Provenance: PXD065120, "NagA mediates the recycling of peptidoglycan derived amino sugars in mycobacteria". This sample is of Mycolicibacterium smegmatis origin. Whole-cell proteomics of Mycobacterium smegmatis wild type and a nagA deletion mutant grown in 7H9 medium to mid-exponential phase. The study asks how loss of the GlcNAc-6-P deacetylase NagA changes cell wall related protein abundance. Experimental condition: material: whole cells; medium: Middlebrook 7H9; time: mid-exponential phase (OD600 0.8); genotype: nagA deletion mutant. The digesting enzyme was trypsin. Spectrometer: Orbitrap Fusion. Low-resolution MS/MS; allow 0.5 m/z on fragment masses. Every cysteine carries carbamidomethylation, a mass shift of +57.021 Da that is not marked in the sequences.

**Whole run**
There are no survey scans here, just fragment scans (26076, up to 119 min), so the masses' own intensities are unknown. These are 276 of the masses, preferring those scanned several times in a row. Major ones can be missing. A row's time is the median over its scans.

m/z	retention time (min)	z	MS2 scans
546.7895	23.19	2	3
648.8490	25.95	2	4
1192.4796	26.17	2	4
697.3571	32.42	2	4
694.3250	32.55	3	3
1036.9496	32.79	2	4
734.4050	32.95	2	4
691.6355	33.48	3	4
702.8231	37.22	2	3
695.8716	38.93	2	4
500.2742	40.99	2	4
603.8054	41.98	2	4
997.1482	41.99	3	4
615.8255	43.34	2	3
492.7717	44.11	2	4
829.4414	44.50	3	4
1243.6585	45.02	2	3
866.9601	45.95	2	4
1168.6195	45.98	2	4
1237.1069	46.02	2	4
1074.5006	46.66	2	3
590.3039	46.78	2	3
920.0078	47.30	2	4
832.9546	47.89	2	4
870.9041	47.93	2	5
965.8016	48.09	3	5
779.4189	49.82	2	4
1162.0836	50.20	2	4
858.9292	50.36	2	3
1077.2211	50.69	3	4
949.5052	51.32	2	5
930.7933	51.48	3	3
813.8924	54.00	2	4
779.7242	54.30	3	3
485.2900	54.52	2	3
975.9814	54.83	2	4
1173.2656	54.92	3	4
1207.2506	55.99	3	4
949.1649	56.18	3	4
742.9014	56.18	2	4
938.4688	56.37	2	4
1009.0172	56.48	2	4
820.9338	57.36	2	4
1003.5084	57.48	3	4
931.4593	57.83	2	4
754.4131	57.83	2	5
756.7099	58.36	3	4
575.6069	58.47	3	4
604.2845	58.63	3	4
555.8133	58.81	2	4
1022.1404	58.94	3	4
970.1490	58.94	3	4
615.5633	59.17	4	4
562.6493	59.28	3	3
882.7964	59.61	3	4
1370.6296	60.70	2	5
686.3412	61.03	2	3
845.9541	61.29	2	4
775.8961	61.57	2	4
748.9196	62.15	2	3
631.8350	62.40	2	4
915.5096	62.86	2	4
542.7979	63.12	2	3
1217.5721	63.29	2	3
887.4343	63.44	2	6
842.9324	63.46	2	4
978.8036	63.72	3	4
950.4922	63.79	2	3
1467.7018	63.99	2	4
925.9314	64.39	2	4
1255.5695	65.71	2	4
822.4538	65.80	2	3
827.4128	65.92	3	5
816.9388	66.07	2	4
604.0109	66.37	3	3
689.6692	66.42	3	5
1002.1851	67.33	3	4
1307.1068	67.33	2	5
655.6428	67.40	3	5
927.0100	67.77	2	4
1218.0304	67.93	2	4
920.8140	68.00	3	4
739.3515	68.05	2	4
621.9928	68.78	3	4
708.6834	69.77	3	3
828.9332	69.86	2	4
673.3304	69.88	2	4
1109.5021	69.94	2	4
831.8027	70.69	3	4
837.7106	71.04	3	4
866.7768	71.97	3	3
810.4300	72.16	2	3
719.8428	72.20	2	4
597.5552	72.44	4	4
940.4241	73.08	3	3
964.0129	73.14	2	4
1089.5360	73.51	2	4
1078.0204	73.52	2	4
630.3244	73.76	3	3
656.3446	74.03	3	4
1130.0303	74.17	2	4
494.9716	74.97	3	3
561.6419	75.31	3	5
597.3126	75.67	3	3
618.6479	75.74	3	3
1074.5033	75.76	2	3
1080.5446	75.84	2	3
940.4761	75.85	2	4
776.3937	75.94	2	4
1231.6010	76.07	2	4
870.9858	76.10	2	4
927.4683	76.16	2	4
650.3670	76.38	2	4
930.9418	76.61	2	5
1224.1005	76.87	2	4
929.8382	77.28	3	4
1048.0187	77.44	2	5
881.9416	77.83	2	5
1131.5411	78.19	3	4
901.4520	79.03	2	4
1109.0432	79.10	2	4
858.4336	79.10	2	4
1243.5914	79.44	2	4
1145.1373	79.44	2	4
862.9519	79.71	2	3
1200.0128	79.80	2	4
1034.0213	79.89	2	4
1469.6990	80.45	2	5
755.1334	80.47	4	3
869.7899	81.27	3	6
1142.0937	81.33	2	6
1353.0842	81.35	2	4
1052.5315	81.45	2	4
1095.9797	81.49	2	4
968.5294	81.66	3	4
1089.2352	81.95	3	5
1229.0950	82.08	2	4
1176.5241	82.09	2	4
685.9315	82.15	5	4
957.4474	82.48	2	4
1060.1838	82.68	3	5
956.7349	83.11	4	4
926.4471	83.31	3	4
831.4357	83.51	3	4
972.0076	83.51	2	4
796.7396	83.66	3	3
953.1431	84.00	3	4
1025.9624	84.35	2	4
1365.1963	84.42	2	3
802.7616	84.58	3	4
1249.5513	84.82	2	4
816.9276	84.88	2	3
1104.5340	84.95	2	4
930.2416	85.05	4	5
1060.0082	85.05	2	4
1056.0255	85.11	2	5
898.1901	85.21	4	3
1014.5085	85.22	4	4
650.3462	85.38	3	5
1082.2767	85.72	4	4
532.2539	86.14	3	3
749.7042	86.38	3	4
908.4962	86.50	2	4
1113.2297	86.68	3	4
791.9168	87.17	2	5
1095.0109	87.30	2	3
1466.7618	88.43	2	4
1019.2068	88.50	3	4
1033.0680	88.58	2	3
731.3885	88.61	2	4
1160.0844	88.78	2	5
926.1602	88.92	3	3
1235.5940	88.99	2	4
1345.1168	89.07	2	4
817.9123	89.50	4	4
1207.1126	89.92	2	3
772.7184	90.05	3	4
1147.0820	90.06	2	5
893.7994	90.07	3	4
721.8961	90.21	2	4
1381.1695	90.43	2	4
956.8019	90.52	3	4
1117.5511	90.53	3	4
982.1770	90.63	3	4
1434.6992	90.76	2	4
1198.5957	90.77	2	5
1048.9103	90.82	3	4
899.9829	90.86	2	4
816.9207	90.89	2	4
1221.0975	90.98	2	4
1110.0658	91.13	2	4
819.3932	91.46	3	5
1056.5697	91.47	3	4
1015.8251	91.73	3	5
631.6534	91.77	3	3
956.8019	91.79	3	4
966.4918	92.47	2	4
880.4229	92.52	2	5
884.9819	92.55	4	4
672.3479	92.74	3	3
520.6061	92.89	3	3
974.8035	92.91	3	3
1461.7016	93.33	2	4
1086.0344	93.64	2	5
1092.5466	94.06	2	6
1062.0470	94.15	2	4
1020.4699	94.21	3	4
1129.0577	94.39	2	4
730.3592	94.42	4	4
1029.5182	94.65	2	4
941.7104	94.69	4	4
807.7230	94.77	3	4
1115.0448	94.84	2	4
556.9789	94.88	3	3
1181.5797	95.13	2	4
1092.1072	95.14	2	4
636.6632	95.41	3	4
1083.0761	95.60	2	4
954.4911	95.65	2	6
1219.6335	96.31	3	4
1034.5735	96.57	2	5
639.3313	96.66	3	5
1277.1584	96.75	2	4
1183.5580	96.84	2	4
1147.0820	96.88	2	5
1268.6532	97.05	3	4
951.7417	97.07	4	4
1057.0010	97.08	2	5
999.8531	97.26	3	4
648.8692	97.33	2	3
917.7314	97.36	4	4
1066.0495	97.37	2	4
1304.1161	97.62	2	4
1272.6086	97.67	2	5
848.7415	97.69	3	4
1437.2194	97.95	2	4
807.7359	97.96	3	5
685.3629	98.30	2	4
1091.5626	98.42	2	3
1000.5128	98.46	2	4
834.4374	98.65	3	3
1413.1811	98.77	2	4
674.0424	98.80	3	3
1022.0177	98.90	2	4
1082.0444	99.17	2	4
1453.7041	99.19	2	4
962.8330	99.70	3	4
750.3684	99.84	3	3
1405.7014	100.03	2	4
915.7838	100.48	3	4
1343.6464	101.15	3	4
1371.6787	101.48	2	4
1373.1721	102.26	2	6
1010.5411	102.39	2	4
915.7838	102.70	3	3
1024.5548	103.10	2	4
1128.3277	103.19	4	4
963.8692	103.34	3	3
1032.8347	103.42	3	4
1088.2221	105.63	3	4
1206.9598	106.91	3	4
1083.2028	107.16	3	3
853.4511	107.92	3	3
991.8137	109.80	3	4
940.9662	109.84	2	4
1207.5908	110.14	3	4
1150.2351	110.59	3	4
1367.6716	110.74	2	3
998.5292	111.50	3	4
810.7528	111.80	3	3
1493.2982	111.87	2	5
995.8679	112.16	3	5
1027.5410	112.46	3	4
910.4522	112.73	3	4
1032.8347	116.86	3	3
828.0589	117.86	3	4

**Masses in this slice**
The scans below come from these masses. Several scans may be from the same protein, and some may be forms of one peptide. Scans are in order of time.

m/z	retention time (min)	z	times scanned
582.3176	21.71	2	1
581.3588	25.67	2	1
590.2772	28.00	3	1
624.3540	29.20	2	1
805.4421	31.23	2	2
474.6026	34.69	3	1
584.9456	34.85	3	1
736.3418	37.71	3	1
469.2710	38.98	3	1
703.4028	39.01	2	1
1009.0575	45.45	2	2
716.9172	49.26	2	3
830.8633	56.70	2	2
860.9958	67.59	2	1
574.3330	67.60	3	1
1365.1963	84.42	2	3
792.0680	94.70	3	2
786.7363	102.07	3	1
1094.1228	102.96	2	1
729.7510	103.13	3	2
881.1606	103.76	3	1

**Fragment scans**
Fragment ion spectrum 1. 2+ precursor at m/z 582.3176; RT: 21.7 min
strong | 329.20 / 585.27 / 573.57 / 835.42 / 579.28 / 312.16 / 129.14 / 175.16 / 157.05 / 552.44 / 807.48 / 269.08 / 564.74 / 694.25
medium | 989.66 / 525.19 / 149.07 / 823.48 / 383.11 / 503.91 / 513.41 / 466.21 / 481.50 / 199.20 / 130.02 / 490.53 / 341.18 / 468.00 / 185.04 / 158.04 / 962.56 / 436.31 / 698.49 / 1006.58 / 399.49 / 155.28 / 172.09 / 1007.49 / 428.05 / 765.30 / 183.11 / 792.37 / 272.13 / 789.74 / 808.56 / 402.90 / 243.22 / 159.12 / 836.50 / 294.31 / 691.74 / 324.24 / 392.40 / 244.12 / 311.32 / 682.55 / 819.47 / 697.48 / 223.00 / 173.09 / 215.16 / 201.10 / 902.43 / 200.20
What it could be: {"ALREDIHPGR": "firm"}
From: NAD(P)H dehydrogenase (Quinone) (MSMEI_0277, I7FCX0)
Assigned peaks:
329.20	y3
585.27	b5
573.57	precursor-18^2
835.42	b7
579.28	y5
312.16	y3-17
175.16	y1
157.05	a2 or y1-18
694.25	y6
823.48	y7
466.21	y4
341.18	b3
185.04	b2
698.49	b6
836.50	b7+i
324.24	b3-17

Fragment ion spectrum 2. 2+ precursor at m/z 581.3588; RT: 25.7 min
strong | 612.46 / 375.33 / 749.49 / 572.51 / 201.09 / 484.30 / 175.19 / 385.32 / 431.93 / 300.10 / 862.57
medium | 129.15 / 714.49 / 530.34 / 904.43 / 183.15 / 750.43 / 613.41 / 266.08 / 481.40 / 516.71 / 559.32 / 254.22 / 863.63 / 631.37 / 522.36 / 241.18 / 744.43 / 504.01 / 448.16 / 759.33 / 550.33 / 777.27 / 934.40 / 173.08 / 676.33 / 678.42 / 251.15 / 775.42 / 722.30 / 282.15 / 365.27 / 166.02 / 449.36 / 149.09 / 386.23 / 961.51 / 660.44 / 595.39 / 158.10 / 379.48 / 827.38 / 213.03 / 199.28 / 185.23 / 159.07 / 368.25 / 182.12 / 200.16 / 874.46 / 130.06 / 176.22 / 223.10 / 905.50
What it could be: {"EAVLHKVPLR": "firm"}
From: UspA domain protein (MSMEI_3854, I7G3Z3)
Assigned peaks:
612.46	y5
375.33	y6^2
749.49	y6
572.51	precursor-18^2
201.09	b2
484.30	y4
175.19	y1
385.32	y3
431.93	y7^2
300.10	b3
862.57	y7
183.15	b2-18
750.43	y6+i
613.41	y5+i
481.40	y8^2
863.63	y7+i
522.36	a5
550.33	b5
173.08	a2
678.42	b6
282.15	b3-18
386.23	y3+i
961.51	y8
660.44	b6-18
595.39	y5-17
158.10	y1-17
368.25	y3-17
874.46	b8

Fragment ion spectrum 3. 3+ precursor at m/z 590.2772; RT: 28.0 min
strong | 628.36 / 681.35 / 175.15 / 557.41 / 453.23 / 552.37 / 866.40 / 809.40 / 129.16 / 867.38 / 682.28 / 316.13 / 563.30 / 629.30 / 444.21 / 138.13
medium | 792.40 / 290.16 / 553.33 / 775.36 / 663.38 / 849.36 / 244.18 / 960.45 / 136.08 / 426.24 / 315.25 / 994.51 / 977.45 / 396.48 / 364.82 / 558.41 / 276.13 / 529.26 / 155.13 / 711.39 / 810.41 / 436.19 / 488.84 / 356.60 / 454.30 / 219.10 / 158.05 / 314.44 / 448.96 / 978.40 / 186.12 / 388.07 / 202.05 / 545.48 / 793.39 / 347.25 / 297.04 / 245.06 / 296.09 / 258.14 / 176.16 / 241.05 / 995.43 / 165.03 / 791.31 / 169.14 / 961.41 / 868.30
What it could be: {"KDEAIAM(ox)QGQEVYDR": "firm"}
From: Methoxy mycolic acid synthase 1 (MSMEG_0913, A0QQX8)
Assigned peaks:
628.36	b6
681.35	y5
175.15	y1
557.41	b5
453.23	y3
552.37	y4
866.40	y7
809.40	y6
867.38	y7+i
682.28	y5+i
629.30	b6+i
444.21	b4
792.40	y6-17
290.16	y2
553.33	y4+i
775.36	b7
663.38	y11^2 or y5-18
849.36	y7-17
244.18	b2
960.45	b9
136.08	imm(Y)
426.24	b4-18
994.51	y8
977.45	y8-17
558.41	b5+i
810.41	y6+i
436.19	y3-17
454.30	y3+i
978.40	y8-17+i
793.39	y6-17+i
995.43	y8+i
961.41	b9+i

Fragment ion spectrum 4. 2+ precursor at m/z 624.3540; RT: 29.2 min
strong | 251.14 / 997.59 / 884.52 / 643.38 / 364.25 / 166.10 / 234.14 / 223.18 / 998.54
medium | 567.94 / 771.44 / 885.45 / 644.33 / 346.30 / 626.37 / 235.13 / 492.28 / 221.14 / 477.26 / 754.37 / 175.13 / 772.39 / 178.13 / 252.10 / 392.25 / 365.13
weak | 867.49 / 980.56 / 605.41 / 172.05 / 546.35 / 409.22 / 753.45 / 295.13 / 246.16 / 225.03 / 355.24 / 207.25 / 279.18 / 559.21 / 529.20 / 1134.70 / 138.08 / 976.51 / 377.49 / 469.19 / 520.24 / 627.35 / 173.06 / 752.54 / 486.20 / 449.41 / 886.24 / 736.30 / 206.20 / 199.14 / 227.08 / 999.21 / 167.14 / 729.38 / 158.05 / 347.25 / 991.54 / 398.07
What it could be: {"IHLLQPHYAR": "firm"}
From: Methoxy mycolic acid synthase 1 (MSMEG_0913, A0QQX8)
Assigned peaks:
251.14	b2
997.59	y8
884.52	y7
643.38	y5
364.25	b3
234.14	b2-17
223.18	a2
998.54	y8+i
567.94	y9^2
771.44	y6
885.45	y7+i
644.33	y5+i
346.30	b3-18
626.37	y5-17
477.26	b4
754.37	y6-17
175.13	y1
772.39	y6+i
392.25	y3-17
365.13	b3+i
867.49	y7-17
980.56	y8-17
605.41	b5
546.35	y4
409.22	y3
753.45	y6-18
246.16	y2
529.20	y4-17
1134.70	y9
627.35	y5-17+i

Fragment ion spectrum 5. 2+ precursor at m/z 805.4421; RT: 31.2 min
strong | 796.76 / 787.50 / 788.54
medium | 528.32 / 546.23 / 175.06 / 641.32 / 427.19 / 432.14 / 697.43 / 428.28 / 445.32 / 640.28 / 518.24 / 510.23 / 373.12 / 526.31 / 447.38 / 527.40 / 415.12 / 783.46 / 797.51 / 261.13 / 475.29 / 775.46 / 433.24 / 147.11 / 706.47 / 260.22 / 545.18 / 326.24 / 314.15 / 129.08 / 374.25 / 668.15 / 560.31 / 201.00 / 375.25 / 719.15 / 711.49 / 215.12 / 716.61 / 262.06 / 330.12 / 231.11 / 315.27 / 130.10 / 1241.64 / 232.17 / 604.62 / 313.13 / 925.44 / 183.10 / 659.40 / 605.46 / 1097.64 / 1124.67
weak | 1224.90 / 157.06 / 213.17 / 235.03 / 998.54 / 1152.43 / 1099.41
What it could be: {"RSEIAQLTVVGSHGR": "firm"}
From: UspA domain protein (MSMEI_3854, I7G3Z3)
Assigned peaks:
796.76	precursor-18^2
175.06	y1
373.12	b3
129.08	a1
668.15	b6-17
711.49	y7
215.12	y2-17
1241.64	b12
925.44	y9
1097.64	b10
1124.67	y11
157.06	y1-18
998.54	b9

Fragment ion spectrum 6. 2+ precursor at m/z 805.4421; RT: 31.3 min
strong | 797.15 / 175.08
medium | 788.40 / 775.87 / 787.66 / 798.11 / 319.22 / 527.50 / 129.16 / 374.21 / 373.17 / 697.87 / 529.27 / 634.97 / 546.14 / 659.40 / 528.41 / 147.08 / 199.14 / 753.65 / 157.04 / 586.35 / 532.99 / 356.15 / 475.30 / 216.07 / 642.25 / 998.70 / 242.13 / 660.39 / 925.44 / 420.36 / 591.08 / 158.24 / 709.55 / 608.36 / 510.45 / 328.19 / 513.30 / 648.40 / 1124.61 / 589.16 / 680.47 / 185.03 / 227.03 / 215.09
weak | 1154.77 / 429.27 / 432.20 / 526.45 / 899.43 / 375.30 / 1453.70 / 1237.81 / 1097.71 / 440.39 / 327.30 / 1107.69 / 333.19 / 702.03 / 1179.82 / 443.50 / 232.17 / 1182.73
Same precursor as scan 5 and at about the same time. The peaks in common include that scan's b3, b9, b10, y1, y9 and y11.
What it could be: {"RSEIAQLTVVGSHGR": "firm"}
From: UspA domain protein (MSMEI_3854, I7G3Z3)
Assigned peaks:
175.08	y1
527.50	y10^2
129.16	a1
373.17	b3
529.27	a5
157.04	y1-18
216.07	a2
998.70	b9
925.44	y9
513.30	y5
1124.61	y11
227.03	b2-17
215.09	y2-17
1154.77	b11
899.43	b8
1453.70	y14
1237.81	y12
1097.71	b10
1107.69	y11-17
232.17	y2

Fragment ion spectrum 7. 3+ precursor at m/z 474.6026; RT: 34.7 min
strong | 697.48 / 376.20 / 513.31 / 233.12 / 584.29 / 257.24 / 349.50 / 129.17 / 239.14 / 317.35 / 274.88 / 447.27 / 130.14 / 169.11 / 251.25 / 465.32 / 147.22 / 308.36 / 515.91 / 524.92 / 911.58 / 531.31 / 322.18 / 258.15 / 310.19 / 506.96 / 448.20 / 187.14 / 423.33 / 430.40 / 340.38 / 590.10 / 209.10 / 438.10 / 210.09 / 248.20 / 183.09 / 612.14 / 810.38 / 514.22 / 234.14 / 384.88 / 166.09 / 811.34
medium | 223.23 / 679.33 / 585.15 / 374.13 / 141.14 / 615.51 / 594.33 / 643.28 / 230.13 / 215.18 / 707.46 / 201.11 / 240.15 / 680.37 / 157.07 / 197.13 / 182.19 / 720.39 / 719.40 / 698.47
What it could be: {"M(ox)LLHTILAHTQK": "firm"}
From: Methoxy mycolic acid synthase 1 (MSMEG_0913, A0QQX8)
Assigned peaks:
697.48	y6
376.20	y3
513.31	y4
233.12	a2
584.29	y5
257.24	y2-18 or y4^2
349.50	y6^2
129.17	y1-18
147.22	y1
524.92	y9^2
911.58	y8
810.38	y7
514.22	y4+i
585.15	y5+i
374.13	b3
594.33	b5-18
707.46	b6-18
698.47	y6+i

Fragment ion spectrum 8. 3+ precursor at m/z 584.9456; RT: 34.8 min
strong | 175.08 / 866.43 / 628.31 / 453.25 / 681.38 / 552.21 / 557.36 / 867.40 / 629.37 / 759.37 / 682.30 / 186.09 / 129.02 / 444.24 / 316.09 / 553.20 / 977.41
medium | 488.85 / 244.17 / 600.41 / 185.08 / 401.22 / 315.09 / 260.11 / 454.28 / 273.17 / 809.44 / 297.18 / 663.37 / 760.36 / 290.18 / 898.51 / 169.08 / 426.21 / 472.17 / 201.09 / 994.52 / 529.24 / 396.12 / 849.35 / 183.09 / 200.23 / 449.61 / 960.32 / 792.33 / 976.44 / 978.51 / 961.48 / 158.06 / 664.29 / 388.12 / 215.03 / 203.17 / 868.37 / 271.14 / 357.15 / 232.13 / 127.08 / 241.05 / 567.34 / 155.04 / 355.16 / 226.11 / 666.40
Against scan 3, the neutral mass is about 15.99 Da lighter. Recurring here: scan 3's y1, y2, y3, y4, y5, y6, y7 and y8. Shifted by that mass: scan 3's b7 to 759.37.
What it could be: {"KDEAIAMQGQEVYDR": "firm"}
From: Methoxy mycolic acid synthase 1 (MSMEG_0913, A0QQX8)
Assigned peaks:
175.08	y1
866.43	y7
628.31	b6
453.25	y3
681.38	y5
552.21	y4
557.36	b5
867.40	y7+i
629.37	b6+i
759.37	b7
682.30	y5+i
444.24	b4 or b8^2
553.20	y4+i
977.41	y8-17
244.17	b2
600.41	a6
454.28	y3+i
273.17	y2-17
809.44	y6
663.37	y5-18
760.36	b7+i
290.18	y2
426.21	b4-18
994.52	y8
792.33	y6-17
978.51	y8-17+i
355.16	b3-18
226.11	b2-18

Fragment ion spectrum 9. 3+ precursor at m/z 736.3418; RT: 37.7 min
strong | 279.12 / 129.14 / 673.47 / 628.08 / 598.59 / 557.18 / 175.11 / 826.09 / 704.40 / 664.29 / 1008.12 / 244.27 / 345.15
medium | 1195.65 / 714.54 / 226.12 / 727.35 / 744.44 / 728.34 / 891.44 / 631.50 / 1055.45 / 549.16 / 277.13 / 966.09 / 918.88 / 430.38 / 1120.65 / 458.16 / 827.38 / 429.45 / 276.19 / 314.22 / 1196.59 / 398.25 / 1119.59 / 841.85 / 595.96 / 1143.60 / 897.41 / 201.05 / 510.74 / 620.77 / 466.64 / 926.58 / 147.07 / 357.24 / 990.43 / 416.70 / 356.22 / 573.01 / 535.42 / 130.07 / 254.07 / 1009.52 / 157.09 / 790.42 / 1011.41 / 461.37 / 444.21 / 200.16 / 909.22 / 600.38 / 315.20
Compared with scan 3, the neutral mass is about 438.19 Da heavier. The peaks in common include that scan's b2, b4, b5 and b6. Shifted by that mass: that scan's y3 to 891.44 (y6 here), y4 to 990.43 (y7 here), y5 to 1119.59 (y8 here).
What it could be: {"KDEAIAM(ox)QGQEVYDRYM(ox)K": "firm"}
From: Methoxy mycolic acid synthase 1 (MSMEG_0913, A0QQX8)
Assigned peaks:
279.12	b5^2
129.14	y1-18
628.08	b6
557.18	b5
826.09	y13^2
244.27	b2
345.15	a3
226.12	b2-18
891.44	y6
277.13	y2-17
276.19	y2-18
1119.59	y8
147.07	y1
990.43	y7
416.70	y9^3
790.42	y12^2
444.21	b4
600.38	b11-18^2 or a6

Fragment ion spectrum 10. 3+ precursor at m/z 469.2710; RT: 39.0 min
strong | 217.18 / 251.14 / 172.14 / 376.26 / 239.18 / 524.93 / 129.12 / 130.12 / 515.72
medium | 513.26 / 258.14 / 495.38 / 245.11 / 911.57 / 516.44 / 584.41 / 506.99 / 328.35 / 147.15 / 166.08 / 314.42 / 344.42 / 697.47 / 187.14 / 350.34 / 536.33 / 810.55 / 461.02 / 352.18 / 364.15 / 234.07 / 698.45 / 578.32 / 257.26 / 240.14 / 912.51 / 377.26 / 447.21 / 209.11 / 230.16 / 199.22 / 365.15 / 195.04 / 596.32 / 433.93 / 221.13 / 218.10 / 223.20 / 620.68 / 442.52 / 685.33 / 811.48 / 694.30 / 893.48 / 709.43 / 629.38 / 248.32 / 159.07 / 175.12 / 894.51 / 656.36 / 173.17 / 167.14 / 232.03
Against scan 7, this peptide measures about 15.99 Da lighter. Shared peaks include that scan's y1, y3, y4, y5, y6, y7, y8 and y9^2.
What it could be: {"MLLHTILAHTQK": "firm"}
From: Methoxy mycolic acid synthase 1 (MSMEG_0913, A0QQX8)
Assigned peaks:
217.18	a2
376.26	y3
524.93	y9^2
129.12	y1-18
513.26	y4
258.14	y2-17
495.38	b4 or y4-18
245.11	b2
911.57	y8
584.41	y5
506.99	b9-18^2
147.15	y1
697.47	y6
810.55	y7
578.32	b5-18
257.26	y4^2 or y2-18
912.51	y8+i
377.26	y3+i
447.21	b8^2 or y8-18^2
596.32	b5
811.48	y7+i
893.48	b8
709.43	b6

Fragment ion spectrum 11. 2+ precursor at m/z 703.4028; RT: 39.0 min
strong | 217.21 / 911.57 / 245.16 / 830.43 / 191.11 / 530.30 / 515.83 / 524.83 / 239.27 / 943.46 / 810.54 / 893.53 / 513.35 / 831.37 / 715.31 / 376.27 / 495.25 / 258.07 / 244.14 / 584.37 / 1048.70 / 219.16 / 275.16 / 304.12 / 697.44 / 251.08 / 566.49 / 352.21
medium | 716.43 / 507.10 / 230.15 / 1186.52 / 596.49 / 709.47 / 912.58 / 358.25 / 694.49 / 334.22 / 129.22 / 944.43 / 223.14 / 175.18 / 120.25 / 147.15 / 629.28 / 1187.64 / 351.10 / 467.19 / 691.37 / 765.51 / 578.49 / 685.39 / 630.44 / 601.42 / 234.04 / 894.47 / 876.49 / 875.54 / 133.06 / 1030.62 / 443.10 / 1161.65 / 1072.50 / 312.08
Same neutral mass as scan 10, in a different charge state and at about the same time. Shared peaks include scan 10's y1, y3, y4, y5, y6, y7, y8 and y9^2.
What it could be: {"MLLHTILAHTQK": "firm"}
From: Methoxy mycolic acid synthase 1 (MSMEG_0913, A0QQX8)
Assigned peaks:
217.21	a2
911.57	y8
245.16	b2
515.83	b9^2 or y9-18^2
524.83	y9^2
810.54	y7
893.53	b8
513.35	y4
376.27	y3
495.25	b4
584.37	y5
1048.70	y9
275.16	y2
697.44	y6
596.49	b5
709.47	b6
912.58	y8+i
358.25	b3
694.49	precursor-18^2
147.15	y1
691.37	b6-18
894.47	b8+i
875.54	b8-18
1030.62	b9
1161.65	y10

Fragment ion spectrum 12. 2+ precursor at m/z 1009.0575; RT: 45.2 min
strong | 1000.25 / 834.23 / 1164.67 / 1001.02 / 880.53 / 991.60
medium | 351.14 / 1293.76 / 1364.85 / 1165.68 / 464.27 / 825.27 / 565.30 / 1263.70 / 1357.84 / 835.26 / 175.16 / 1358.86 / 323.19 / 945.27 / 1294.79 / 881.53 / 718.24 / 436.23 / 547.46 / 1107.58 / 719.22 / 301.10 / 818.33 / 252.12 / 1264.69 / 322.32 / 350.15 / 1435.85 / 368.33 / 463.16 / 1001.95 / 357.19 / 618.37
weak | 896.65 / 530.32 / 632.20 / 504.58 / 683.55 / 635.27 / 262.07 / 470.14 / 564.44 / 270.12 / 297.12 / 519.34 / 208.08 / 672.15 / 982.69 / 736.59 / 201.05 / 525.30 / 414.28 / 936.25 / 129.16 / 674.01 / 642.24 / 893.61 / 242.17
What it could be: {"QPAALTATVGVKPTYGTVSR": "firm"}
From: Glutamyl-tRNA(Gln) amidotransferase subunit A (gatA, I7FB57)
Assigned peaks:
1000.25	precursor-18^2
1164.67	y11
880.53	y8
991.60	b11-18 or y9-17
351.14	b4-17
1364.85	y13
1165.68	y11+i
464.27	b5-17
565.30	b6-17
1263.70	y12
175.16	y1
945.27	y19^2
881.53	y8+i
1107.58	y10
1264.69	y12+i
350.15	b4-18
1435.85	y14
368.33	b4
896.65	y18^2
262.07	y2
564.44	b6-18
297.12	b3
519.34	y5
208.08	b2-18
893.61	b10-17

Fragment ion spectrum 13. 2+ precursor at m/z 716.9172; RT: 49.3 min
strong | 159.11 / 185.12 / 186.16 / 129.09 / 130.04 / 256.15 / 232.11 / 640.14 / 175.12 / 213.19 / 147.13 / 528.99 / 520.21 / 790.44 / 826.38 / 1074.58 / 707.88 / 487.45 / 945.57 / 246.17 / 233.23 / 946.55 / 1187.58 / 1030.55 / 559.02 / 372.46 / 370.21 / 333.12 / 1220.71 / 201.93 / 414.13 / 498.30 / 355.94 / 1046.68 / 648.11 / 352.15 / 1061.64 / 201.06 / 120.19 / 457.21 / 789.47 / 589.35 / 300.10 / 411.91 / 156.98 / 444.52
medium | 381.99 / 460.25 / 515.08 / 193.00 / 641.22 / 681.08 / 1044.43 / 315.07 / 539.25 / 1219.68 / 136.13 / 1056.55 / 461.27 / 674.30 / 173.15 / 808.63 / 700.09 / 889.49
What it could be: {"RGITNVGQFTLVK": "firm"}
From: Methoxy mycolic acid synthase 1 (MSMEG_0913, A0QQX8)
Assigned peaks:
129.09	a1 or y1-18
147.13	y1
826.38	b8
1074.58	b10
707.88	precursor-18^2
487.45	b9^2
246.17	y2
1187.58	b11
120.19	imm(F)
589.35	y5-18
460.25	y4
1219.68	y11
1056.55	b10-18

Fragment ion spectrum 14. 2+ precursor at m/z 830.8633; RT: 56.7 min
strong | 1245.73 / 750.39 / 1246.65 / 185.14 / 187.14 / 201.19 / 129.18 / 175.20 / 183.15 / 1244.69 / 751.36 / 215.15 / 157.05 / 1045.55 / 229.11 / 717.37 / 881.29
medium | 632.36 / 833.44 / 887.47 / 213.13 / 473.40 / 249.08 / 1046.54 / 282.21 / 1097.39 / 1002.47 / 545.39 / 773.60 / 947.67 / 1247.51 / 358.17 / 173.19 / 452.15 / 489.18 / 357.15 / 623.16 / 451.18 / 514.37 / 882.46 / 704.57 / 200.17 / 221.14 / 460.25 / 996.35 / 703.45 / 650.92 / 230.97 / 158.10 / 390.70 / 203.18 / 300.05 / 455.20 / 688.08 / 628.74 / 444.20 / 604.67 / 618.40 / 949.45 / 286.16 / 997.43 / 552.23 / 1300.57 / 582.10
What it could be: {"DVFTTTDMPTTCGSK": "good"}
From: Glutamyl-tRNA(Gln) amidotransferase subunit A (gatA, I7FB57)
Assigned peaks:
750.39	y7
187.14	a2
129.18	y1-18
751.36	y7+i
215.15	b2
881.29	y8
1097.39	y10
773.60	y14^2
451.18	y4
882.46	y8+i
996.35	y9
552.23	y5

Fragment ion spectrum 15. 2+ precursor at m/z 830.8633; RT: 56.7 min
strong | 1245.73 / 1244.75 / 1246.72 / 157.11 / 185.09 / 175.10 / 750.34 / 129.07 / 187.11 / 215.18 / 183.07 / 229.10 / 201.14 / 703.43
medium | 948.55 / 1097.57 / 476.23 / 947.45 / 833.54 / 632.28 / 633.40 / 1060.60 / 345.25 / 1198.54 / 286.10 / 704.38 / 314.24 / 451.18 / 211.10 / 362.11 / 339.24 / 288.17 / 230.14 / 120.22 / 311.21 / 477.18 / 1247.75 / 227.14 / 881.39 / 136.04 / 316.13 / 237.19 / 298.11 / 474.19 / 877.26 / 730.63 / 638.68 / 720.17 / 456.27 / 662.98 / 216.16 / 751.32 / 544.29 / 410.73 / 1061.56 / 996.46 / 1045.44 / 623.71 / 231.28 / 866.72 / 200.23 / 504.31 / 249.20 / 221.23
Same precursor as scan 14 and at about the same time. Shared peaks include scan 14's b2, y4, y7, y8, y9 and y10.
What it could be: {"DVFTTTDMPTTCGSK": "good"}
From: Glutamyl-tRNA(Gln) amidotransferase subunit A (gatA, I7FB57)
Assigned peaks:
750.34	y7
129.07	y1-18
187.11	a2
215.18	b2
1097.57	y10
1198.54	y11
451.18	y4
362.11	b3
120.22	imm(F)
881.39	y8
751.32	y7+i
996.46	y9

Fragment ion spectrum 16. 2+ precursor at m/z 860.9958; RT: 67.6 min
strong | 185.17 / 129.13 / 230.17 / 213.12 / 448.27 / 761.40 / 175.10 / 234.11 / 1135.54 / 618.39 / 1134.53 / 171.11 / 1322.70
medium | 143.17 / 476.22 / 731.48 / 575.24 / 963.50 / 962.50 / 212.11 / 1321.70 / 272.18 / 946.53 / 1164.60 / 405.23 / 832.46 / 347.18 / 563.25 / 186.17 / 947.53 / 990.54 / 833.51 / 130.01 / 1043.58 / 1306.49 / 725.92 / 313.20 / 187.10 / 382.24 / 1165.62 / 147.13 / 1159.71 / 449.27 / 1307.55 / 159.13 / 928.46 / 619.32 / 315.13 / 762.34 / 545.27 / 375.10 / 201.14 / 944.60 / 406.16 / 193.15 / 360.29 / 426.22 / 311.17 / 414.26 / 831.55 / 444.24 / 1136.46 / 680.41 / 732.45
What it could be: {"AVTKYDVNVIGITLSK": "firm"}
From: Methoxy mycolic acid synthase 1 (MSMEG_0913, A0QQX8)
Assigned peaks:
129.13	y1-18
448.27	y4
234.11	y2
618.39	y6
171.11	b2
143.17	a2
731.48	y7
962.50	a9
1321.70	y12
272.18	b3
347.18	y3
563.25	b5
990.54	b9
1043.58	y10
382.24	b4-18
147.13	y1
449.27	y4+i
619.32	y6+i
545.27	b5-18
944.60	y9
732.45	y7+i

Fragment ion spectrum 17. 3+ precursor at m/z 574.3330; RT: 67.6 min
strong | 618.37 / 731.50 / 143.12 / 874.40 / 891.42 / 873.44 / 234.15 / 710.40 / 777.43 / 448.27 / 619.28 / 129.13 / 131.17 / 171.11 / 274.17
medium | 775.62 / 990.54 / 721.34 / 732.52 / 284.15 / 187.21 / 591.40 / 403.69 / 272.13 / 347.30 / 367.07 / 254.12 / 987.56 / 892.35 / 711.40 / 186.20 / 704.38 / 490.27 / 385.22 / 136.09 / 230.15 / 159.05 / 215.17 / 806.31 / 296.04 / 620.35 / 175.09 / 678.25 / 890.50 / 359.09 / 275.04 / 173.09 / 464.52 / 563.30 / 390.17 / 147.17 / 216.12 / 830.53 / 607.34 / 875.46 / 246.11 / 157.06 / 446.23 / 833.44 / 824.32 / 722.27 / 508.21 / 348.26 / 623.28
The same neutral mass as scan 16, at another charge and at about the same time. Recurring here: scan 16's b5, b9, y1, y2, y3, y4, y6 and y7.
What it could be: {"AVTKYDVNVIGITLSK": "firm"}
From: Methoxy mycolic acid synthase 1 (MSMEG_0913, A0QQX8)
Assigned peaks:
618.37	y6
731.50	y7
143.12	a2
891.42	b8
873.44	b8-18
234.15	y2
777.43	b7
448.27	y4
619.28	y6+i
129.13	y1-18
171.11	b2
990.54	b9
732.52	y7+i
272.13	b3
347.30	y3
254.12	b3-18
892.35	b8+i
136.09	imm(Y)
678.25	b6
563.30	b5
147.17	y1
830.53	y8
446.23	b8^2

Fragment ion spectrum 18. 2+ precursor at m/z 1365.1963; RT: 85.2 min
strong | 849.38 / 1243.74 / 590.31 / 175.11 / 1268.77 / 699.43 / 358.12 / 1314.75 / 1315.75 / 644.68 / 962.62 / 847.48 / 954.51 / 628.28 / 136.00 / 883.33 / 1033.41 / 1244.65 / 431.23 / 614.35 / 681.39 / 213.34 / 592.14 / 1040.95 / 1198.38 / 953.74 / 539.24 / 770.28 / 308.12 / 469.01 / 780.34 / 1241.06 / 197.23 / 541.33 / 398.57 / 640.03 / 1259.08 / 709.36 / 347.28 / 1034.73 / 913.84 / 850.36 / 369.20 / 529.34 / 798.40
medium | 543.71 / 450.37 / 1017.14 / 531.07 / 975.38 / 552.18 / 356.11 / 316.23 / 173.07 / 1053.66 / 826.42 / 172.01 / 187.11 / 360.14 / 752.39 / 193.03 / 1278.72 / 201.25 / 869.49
What it could be: {"VPGGSGGGSAAALAAYQAPLAIGSDTGGSIR": "good"}
From: Glutamyl-tRNA(Gln) amidotransferase subunit A (gatA, I7FB57)
Assigned peaks:
849.38	y9
1243.74	y13
590.31	y6
175.11	y1
1314.75	y14
1315.75	y14+i
962.62	y10
954.51	a13
628.28	a9
136.00	imm(Y)
1033.41	y11
1244.65	y13+i
770.28	a11
780.34	b11-18
197.23	b2
541.33	a8
709.36	b10-18
850.36	y9+i
798.40	b11
1053.66	b14
869.49	b12

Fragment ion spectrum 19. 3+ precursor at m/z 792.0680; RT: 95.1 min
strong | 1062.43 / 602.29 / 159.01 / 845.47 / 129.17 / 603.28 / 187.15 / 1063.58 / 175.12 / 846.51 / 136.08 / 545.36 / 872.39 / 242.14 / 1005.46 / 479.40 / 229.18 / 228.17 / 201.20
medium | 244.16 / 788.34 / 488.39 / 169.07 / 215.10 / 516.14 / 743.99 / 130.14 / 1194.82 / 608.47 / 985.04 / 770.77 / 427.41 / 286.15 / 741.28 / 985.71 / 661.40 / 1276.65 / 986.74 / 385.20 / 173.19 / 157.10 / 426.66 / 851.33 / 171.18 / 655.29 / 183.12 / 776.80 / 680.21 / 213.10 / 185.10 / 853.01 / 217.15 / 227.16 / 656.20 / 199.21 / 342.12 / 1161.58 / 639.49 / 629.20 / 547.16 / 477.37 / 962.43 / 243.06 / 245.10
What it could be: {"LDLKPGM(ox)TLLDVGCGWGGALER": "firm"}
From: Methoxy mycolic acid synthase 1 (MSMEG_0913, A0QQX8)
Assigned peaks:
1062.43	y10
602.29	y6
159.01	imm(W)
845.47	y8
1063.58	y10+i
175.12	y1
846.51	y8+i
545.36	y5
872.39	b8
1005.46	y9
229.18	b2
201.20	a2
788.34	y7
488.39	y4
286.15	y2-18
985.71	b9
1276.65	y12
157.10	y1-18
342.12	b3
1161.58	y11

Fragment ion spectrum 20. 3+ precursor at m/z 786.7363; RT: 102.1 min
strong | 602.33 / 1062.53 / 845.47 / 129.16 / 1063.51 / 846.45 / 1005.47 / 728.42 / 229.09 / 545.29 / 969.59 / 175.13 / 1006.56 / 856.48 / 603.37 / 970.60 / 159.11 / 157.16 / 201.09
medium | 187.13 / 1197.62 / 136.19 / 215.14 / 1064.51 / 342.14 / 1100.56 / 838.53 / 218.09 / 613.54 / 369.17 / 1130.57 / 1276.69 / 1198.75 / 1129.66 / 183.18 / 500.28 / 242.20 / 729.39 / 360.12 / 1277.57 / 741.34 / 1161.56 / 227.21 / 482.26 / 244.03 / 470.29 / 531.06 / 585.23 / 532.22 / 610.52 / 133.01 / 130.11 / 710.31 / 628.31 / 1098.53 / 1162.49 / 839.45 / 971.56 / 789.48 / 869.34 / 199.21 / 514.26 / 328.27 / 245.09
Relative to scan 19, this peptide measures about 16.00 Da lighter. The peaks in common include scan 19's y1, y5, y6, y8, y9, y10, y11 and y12. Moved by the same mass: that scan's b8 to 856.48, b9 to 969.59.
What it could be: {"LDLKPGMTLLDVGCGWGGALER": "firm"}
From: Methoxy mycolic acid synthase 1 (MSMEG_0913, A0QQX8)
Assigned peaks:
602.33	y6
1062.53	y10
845.47	y8
1063.51	y10+i
846.45	y8+i
1005.47	y9
229.09	b2
545.29	y5
969.59	b9
175.13	y1
1006.56	y9+i
856.48	b8
603.37	y6+i
159.11	imm(W)
157.16	y1-18
201.09	a2
1197.62	b11
342.14	b3
838.53	b8-18
1276.69	y12
1198.75	b11+i
1277.57	y12+i
1161.56	y11
470.29	b4
1162.49	y11+i

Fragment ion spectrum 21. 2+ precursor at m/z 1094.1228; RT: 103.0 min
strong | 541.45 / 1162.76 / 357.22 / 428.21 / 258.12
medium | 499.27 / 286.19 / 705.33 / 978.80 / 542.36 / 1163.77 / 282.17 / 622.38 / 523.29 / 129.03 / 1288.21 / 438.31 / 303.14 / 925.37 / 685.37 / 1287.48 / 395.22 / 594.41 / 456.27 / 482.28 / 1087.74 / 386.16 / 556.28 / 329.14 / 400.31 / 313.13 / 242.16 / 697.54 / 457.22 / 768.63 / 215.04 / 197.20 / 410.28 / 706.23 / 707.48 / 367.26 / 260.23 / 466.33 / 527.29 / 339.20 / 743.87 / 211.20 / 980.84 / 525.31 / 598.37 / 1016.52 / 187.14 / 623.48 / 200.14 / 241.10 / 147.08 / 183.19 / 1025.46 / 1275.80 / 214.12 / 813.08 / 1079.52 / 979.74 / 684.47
What it could be: {"VDAAVAAGEQLPSPLAGVPLALK": "firm"}
From: Glutamyl-tRNA(Gln) amidotransferase subunit A (gatA, I7FB57)
Assigned peaks:
541.45	y5
1162.76	y12
357.22	b4
428.21	a5
258.12	a3
499.27	a6
286.19	b3
978.80	y10
542.36	y5+i
1163.77	y12+i
622.38	y6-18
438.31	b5-18
456.27	b5
329.14	a4
242.16	y2-18
697.54	y7
768.63	y8
215.04	b2
197.20	b2-18
260.23	y2
527.29	b6
339.20	b4-18
598.37	b7
187.14	a2
147.08	y1
1025.46	b11
1275.80	y13
979.74	y10+i

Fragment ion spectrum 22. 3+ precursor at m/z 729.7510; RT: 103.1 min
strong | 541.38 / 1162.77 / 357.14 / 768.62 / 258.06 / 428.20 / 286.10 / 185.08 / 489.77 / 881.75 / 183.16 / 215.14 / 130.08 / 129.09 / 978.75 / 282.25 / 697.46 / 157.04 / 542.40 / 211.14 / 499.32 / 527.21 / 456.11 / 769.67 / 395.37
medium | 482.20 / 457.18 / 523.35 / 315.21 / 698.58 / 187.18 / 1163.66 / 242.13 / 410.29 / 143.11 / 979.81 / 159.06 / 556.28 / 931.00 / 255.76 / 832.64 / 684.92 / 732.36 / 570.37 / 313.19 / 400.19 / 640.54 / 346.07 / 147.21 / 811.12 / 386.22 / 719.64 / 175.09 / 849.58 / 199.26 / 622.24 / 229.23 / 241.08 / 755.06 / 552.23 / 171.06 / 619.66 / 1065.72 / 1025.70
The same neutral mass as scan 21, in a different charge state and at about the same time. The peaks in common include scan 21's b5, b6, y1, y5, y7, y8, y10 and y12.
What it could be: {"VDAAVAAGEQLPSPLAGVPLALK": "firm"}
From: Glutamyl-tRNA(Gln) amidotransferase subunit A (gatA, I7FB57)
Assigned peaks:
541.38	y5
1162.77	y12
357.14	b4
768.62	y8
258.06	a3
286.10	b3
489.77	y10^2
881.75	y9
215.14	b2
129.09	y1-18
978.75	y10
697.46	y7
542.40	y5+i
499.32	a6
527.21	b6
456.11	b5
769.67	y8+i
523.35	y5-18
187.18	a2
1163.66	y12+i
979.81	y10+i
570.37	a7
313.19	y3-18
640.54	y6
147.21	y1
1065.72	y11

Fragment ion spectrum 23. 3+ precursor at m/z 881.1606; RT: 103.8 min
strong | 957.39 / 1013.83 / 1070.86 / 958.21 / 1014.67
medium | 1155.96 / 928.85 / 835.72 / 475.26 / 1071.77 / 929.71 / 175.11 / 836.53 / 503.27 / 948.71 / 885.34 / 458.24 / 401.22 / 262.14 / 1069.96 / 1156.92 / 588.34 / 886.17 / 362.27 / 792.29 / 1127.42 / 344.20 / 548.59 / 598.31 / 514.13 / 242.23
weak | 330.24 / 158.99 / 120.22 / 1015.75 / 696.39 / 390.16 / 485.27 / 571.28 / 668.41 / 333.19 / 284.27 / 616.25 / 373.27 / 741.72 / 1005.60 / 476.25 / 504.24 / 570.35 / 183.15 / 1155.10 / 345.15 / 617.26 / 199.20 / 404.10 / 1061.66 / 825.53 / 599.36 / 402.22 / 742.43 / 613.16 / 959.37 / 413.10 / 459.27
What it could be: {"GGFAGLLLGSVSTSVAEAAERPVVVVR": "firm"}
From: UspA domain protein (MSMEI_3854, I7G3Z3)
Assigned peaks:
957.39	y19^2
1013.83	y20^2
928.85	y18^2
835.72	y16^2
475.26	a6
175.11	y1
503.27	b6
885.34	y17^2
262.14	b3
598.31	b7-18
120.22	imm(F)
390.16	b5
485.27	b6-18
571.28	y5
668.41	y6
333.19	b4
616.25	b7
373.27	y3
741.72	y14^2
504.24	b6+i
1155.10	y23^2

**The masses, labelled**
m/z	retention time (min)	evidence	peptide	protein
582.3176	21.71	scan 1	ALREDIHPGR	NAD(P)H dehydrogenase (Quinone) (I7FCX0)
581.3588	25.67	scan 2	EAVLHKVPLR	UspA domain protein (I7G3Z3)
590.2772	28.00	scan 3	KDEAIAM(ox)QGQEVYDR	Methoxy mycolic acid synthase 1 (A0QQX8)
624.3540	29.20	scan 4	IHLLQPHYAR	Methoxy mycolic acid synthase 1 (A0QQX8)
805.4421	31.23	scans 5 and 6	RSEIAQLTVVGSHGR	UspA domain protein (I7G3Z3)
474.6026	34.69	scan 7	M(ox)LLHTILAHTQK	Methoxy mycolic acid synthase 1 (A0QQX8)
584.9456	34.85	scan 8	KDEAIAMQGQEVYDR	Methoxy mycolic acid synthase 1 (A0QQX8)
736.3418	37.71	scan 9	KDEAIAM(ox)QGQEVYDRYM(ox)K	Methoxy mycolic acid synthase 1 (A0QQX8)
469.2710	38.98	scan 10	MLLHTILAHTQK	Methoxy mycolic acid synthase 1 (A0QQX8)
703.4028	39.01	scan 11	MLLHTILAHTQK	Methoxy mycolic acid synthase 1 (A0QQX8)
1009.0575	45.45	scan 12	QPAALTATVGVKPTYGTVSR	gatA
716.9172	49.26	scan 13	RGITNVGQFTLVK	Methoxy mycolic acid synthase 1 (A0QQX8)
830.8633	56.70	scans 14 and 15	DVFTTTDMPTTCGSK	gatA
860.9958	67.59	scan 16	AVTKYDVNVIGITLSK	Methoxy mycolic acid synthase 1 (A0QQX8)
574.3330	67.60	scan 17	AVTKYDVNVIGITLSK	Methoxy mycolic acid synthase 1 (A0QQX8)
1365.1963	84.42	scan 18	VPGGSGGGSAAALAAYQAPLAIGSDTGGSIR	gatA
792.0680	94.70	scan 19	LDLKPGM(ox)TLLDVGCGWGGALER	Methoxy mycolic acid synthase 1 (A0QQX8)
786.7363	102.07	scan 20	LDLKPGMTLLDVGCGWGGALER	Methoxy mycolic acid synthase 1 (A0QQX8)
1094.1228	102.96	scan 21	VDAAVAAGEQLPSPLAGVPLALK	gatA
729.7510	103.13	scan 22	VDAAVAAGEQLPSPLAGVPLALK	gatA
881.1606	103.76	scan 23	GGFAGLLLGSVSTSVAEAAERPVVVVR	UspA domain protein (I7G3Z3)

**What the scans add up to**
- Scans 2, 5, 6 and 23: 3 peptides of UspA domain protein (MSMEI_3854, I7G3Z3). These scans cover residues 30-39 and 254-295 of its 296 residues.
- Scans 3, 4, 7, 8, 9, 10, 11, 13, 16, 17, 19 and 20: 7 peptides of Methoxy mycolic acid synthase 1 (MSMEG_0913, A0QQX8). These scans cover residues 63-100, 167-178, 228-237, 250-267 and 278-290 of its 290 residues.
- Scans 12, 14, 15, 18, 21 and 22: 4 peptides of Glutamyl-tRNA(Gln) amidotransferase subunit A (gatA, I7FB57). These scans cover residues 60-97 and 153-203 of its 494 residues.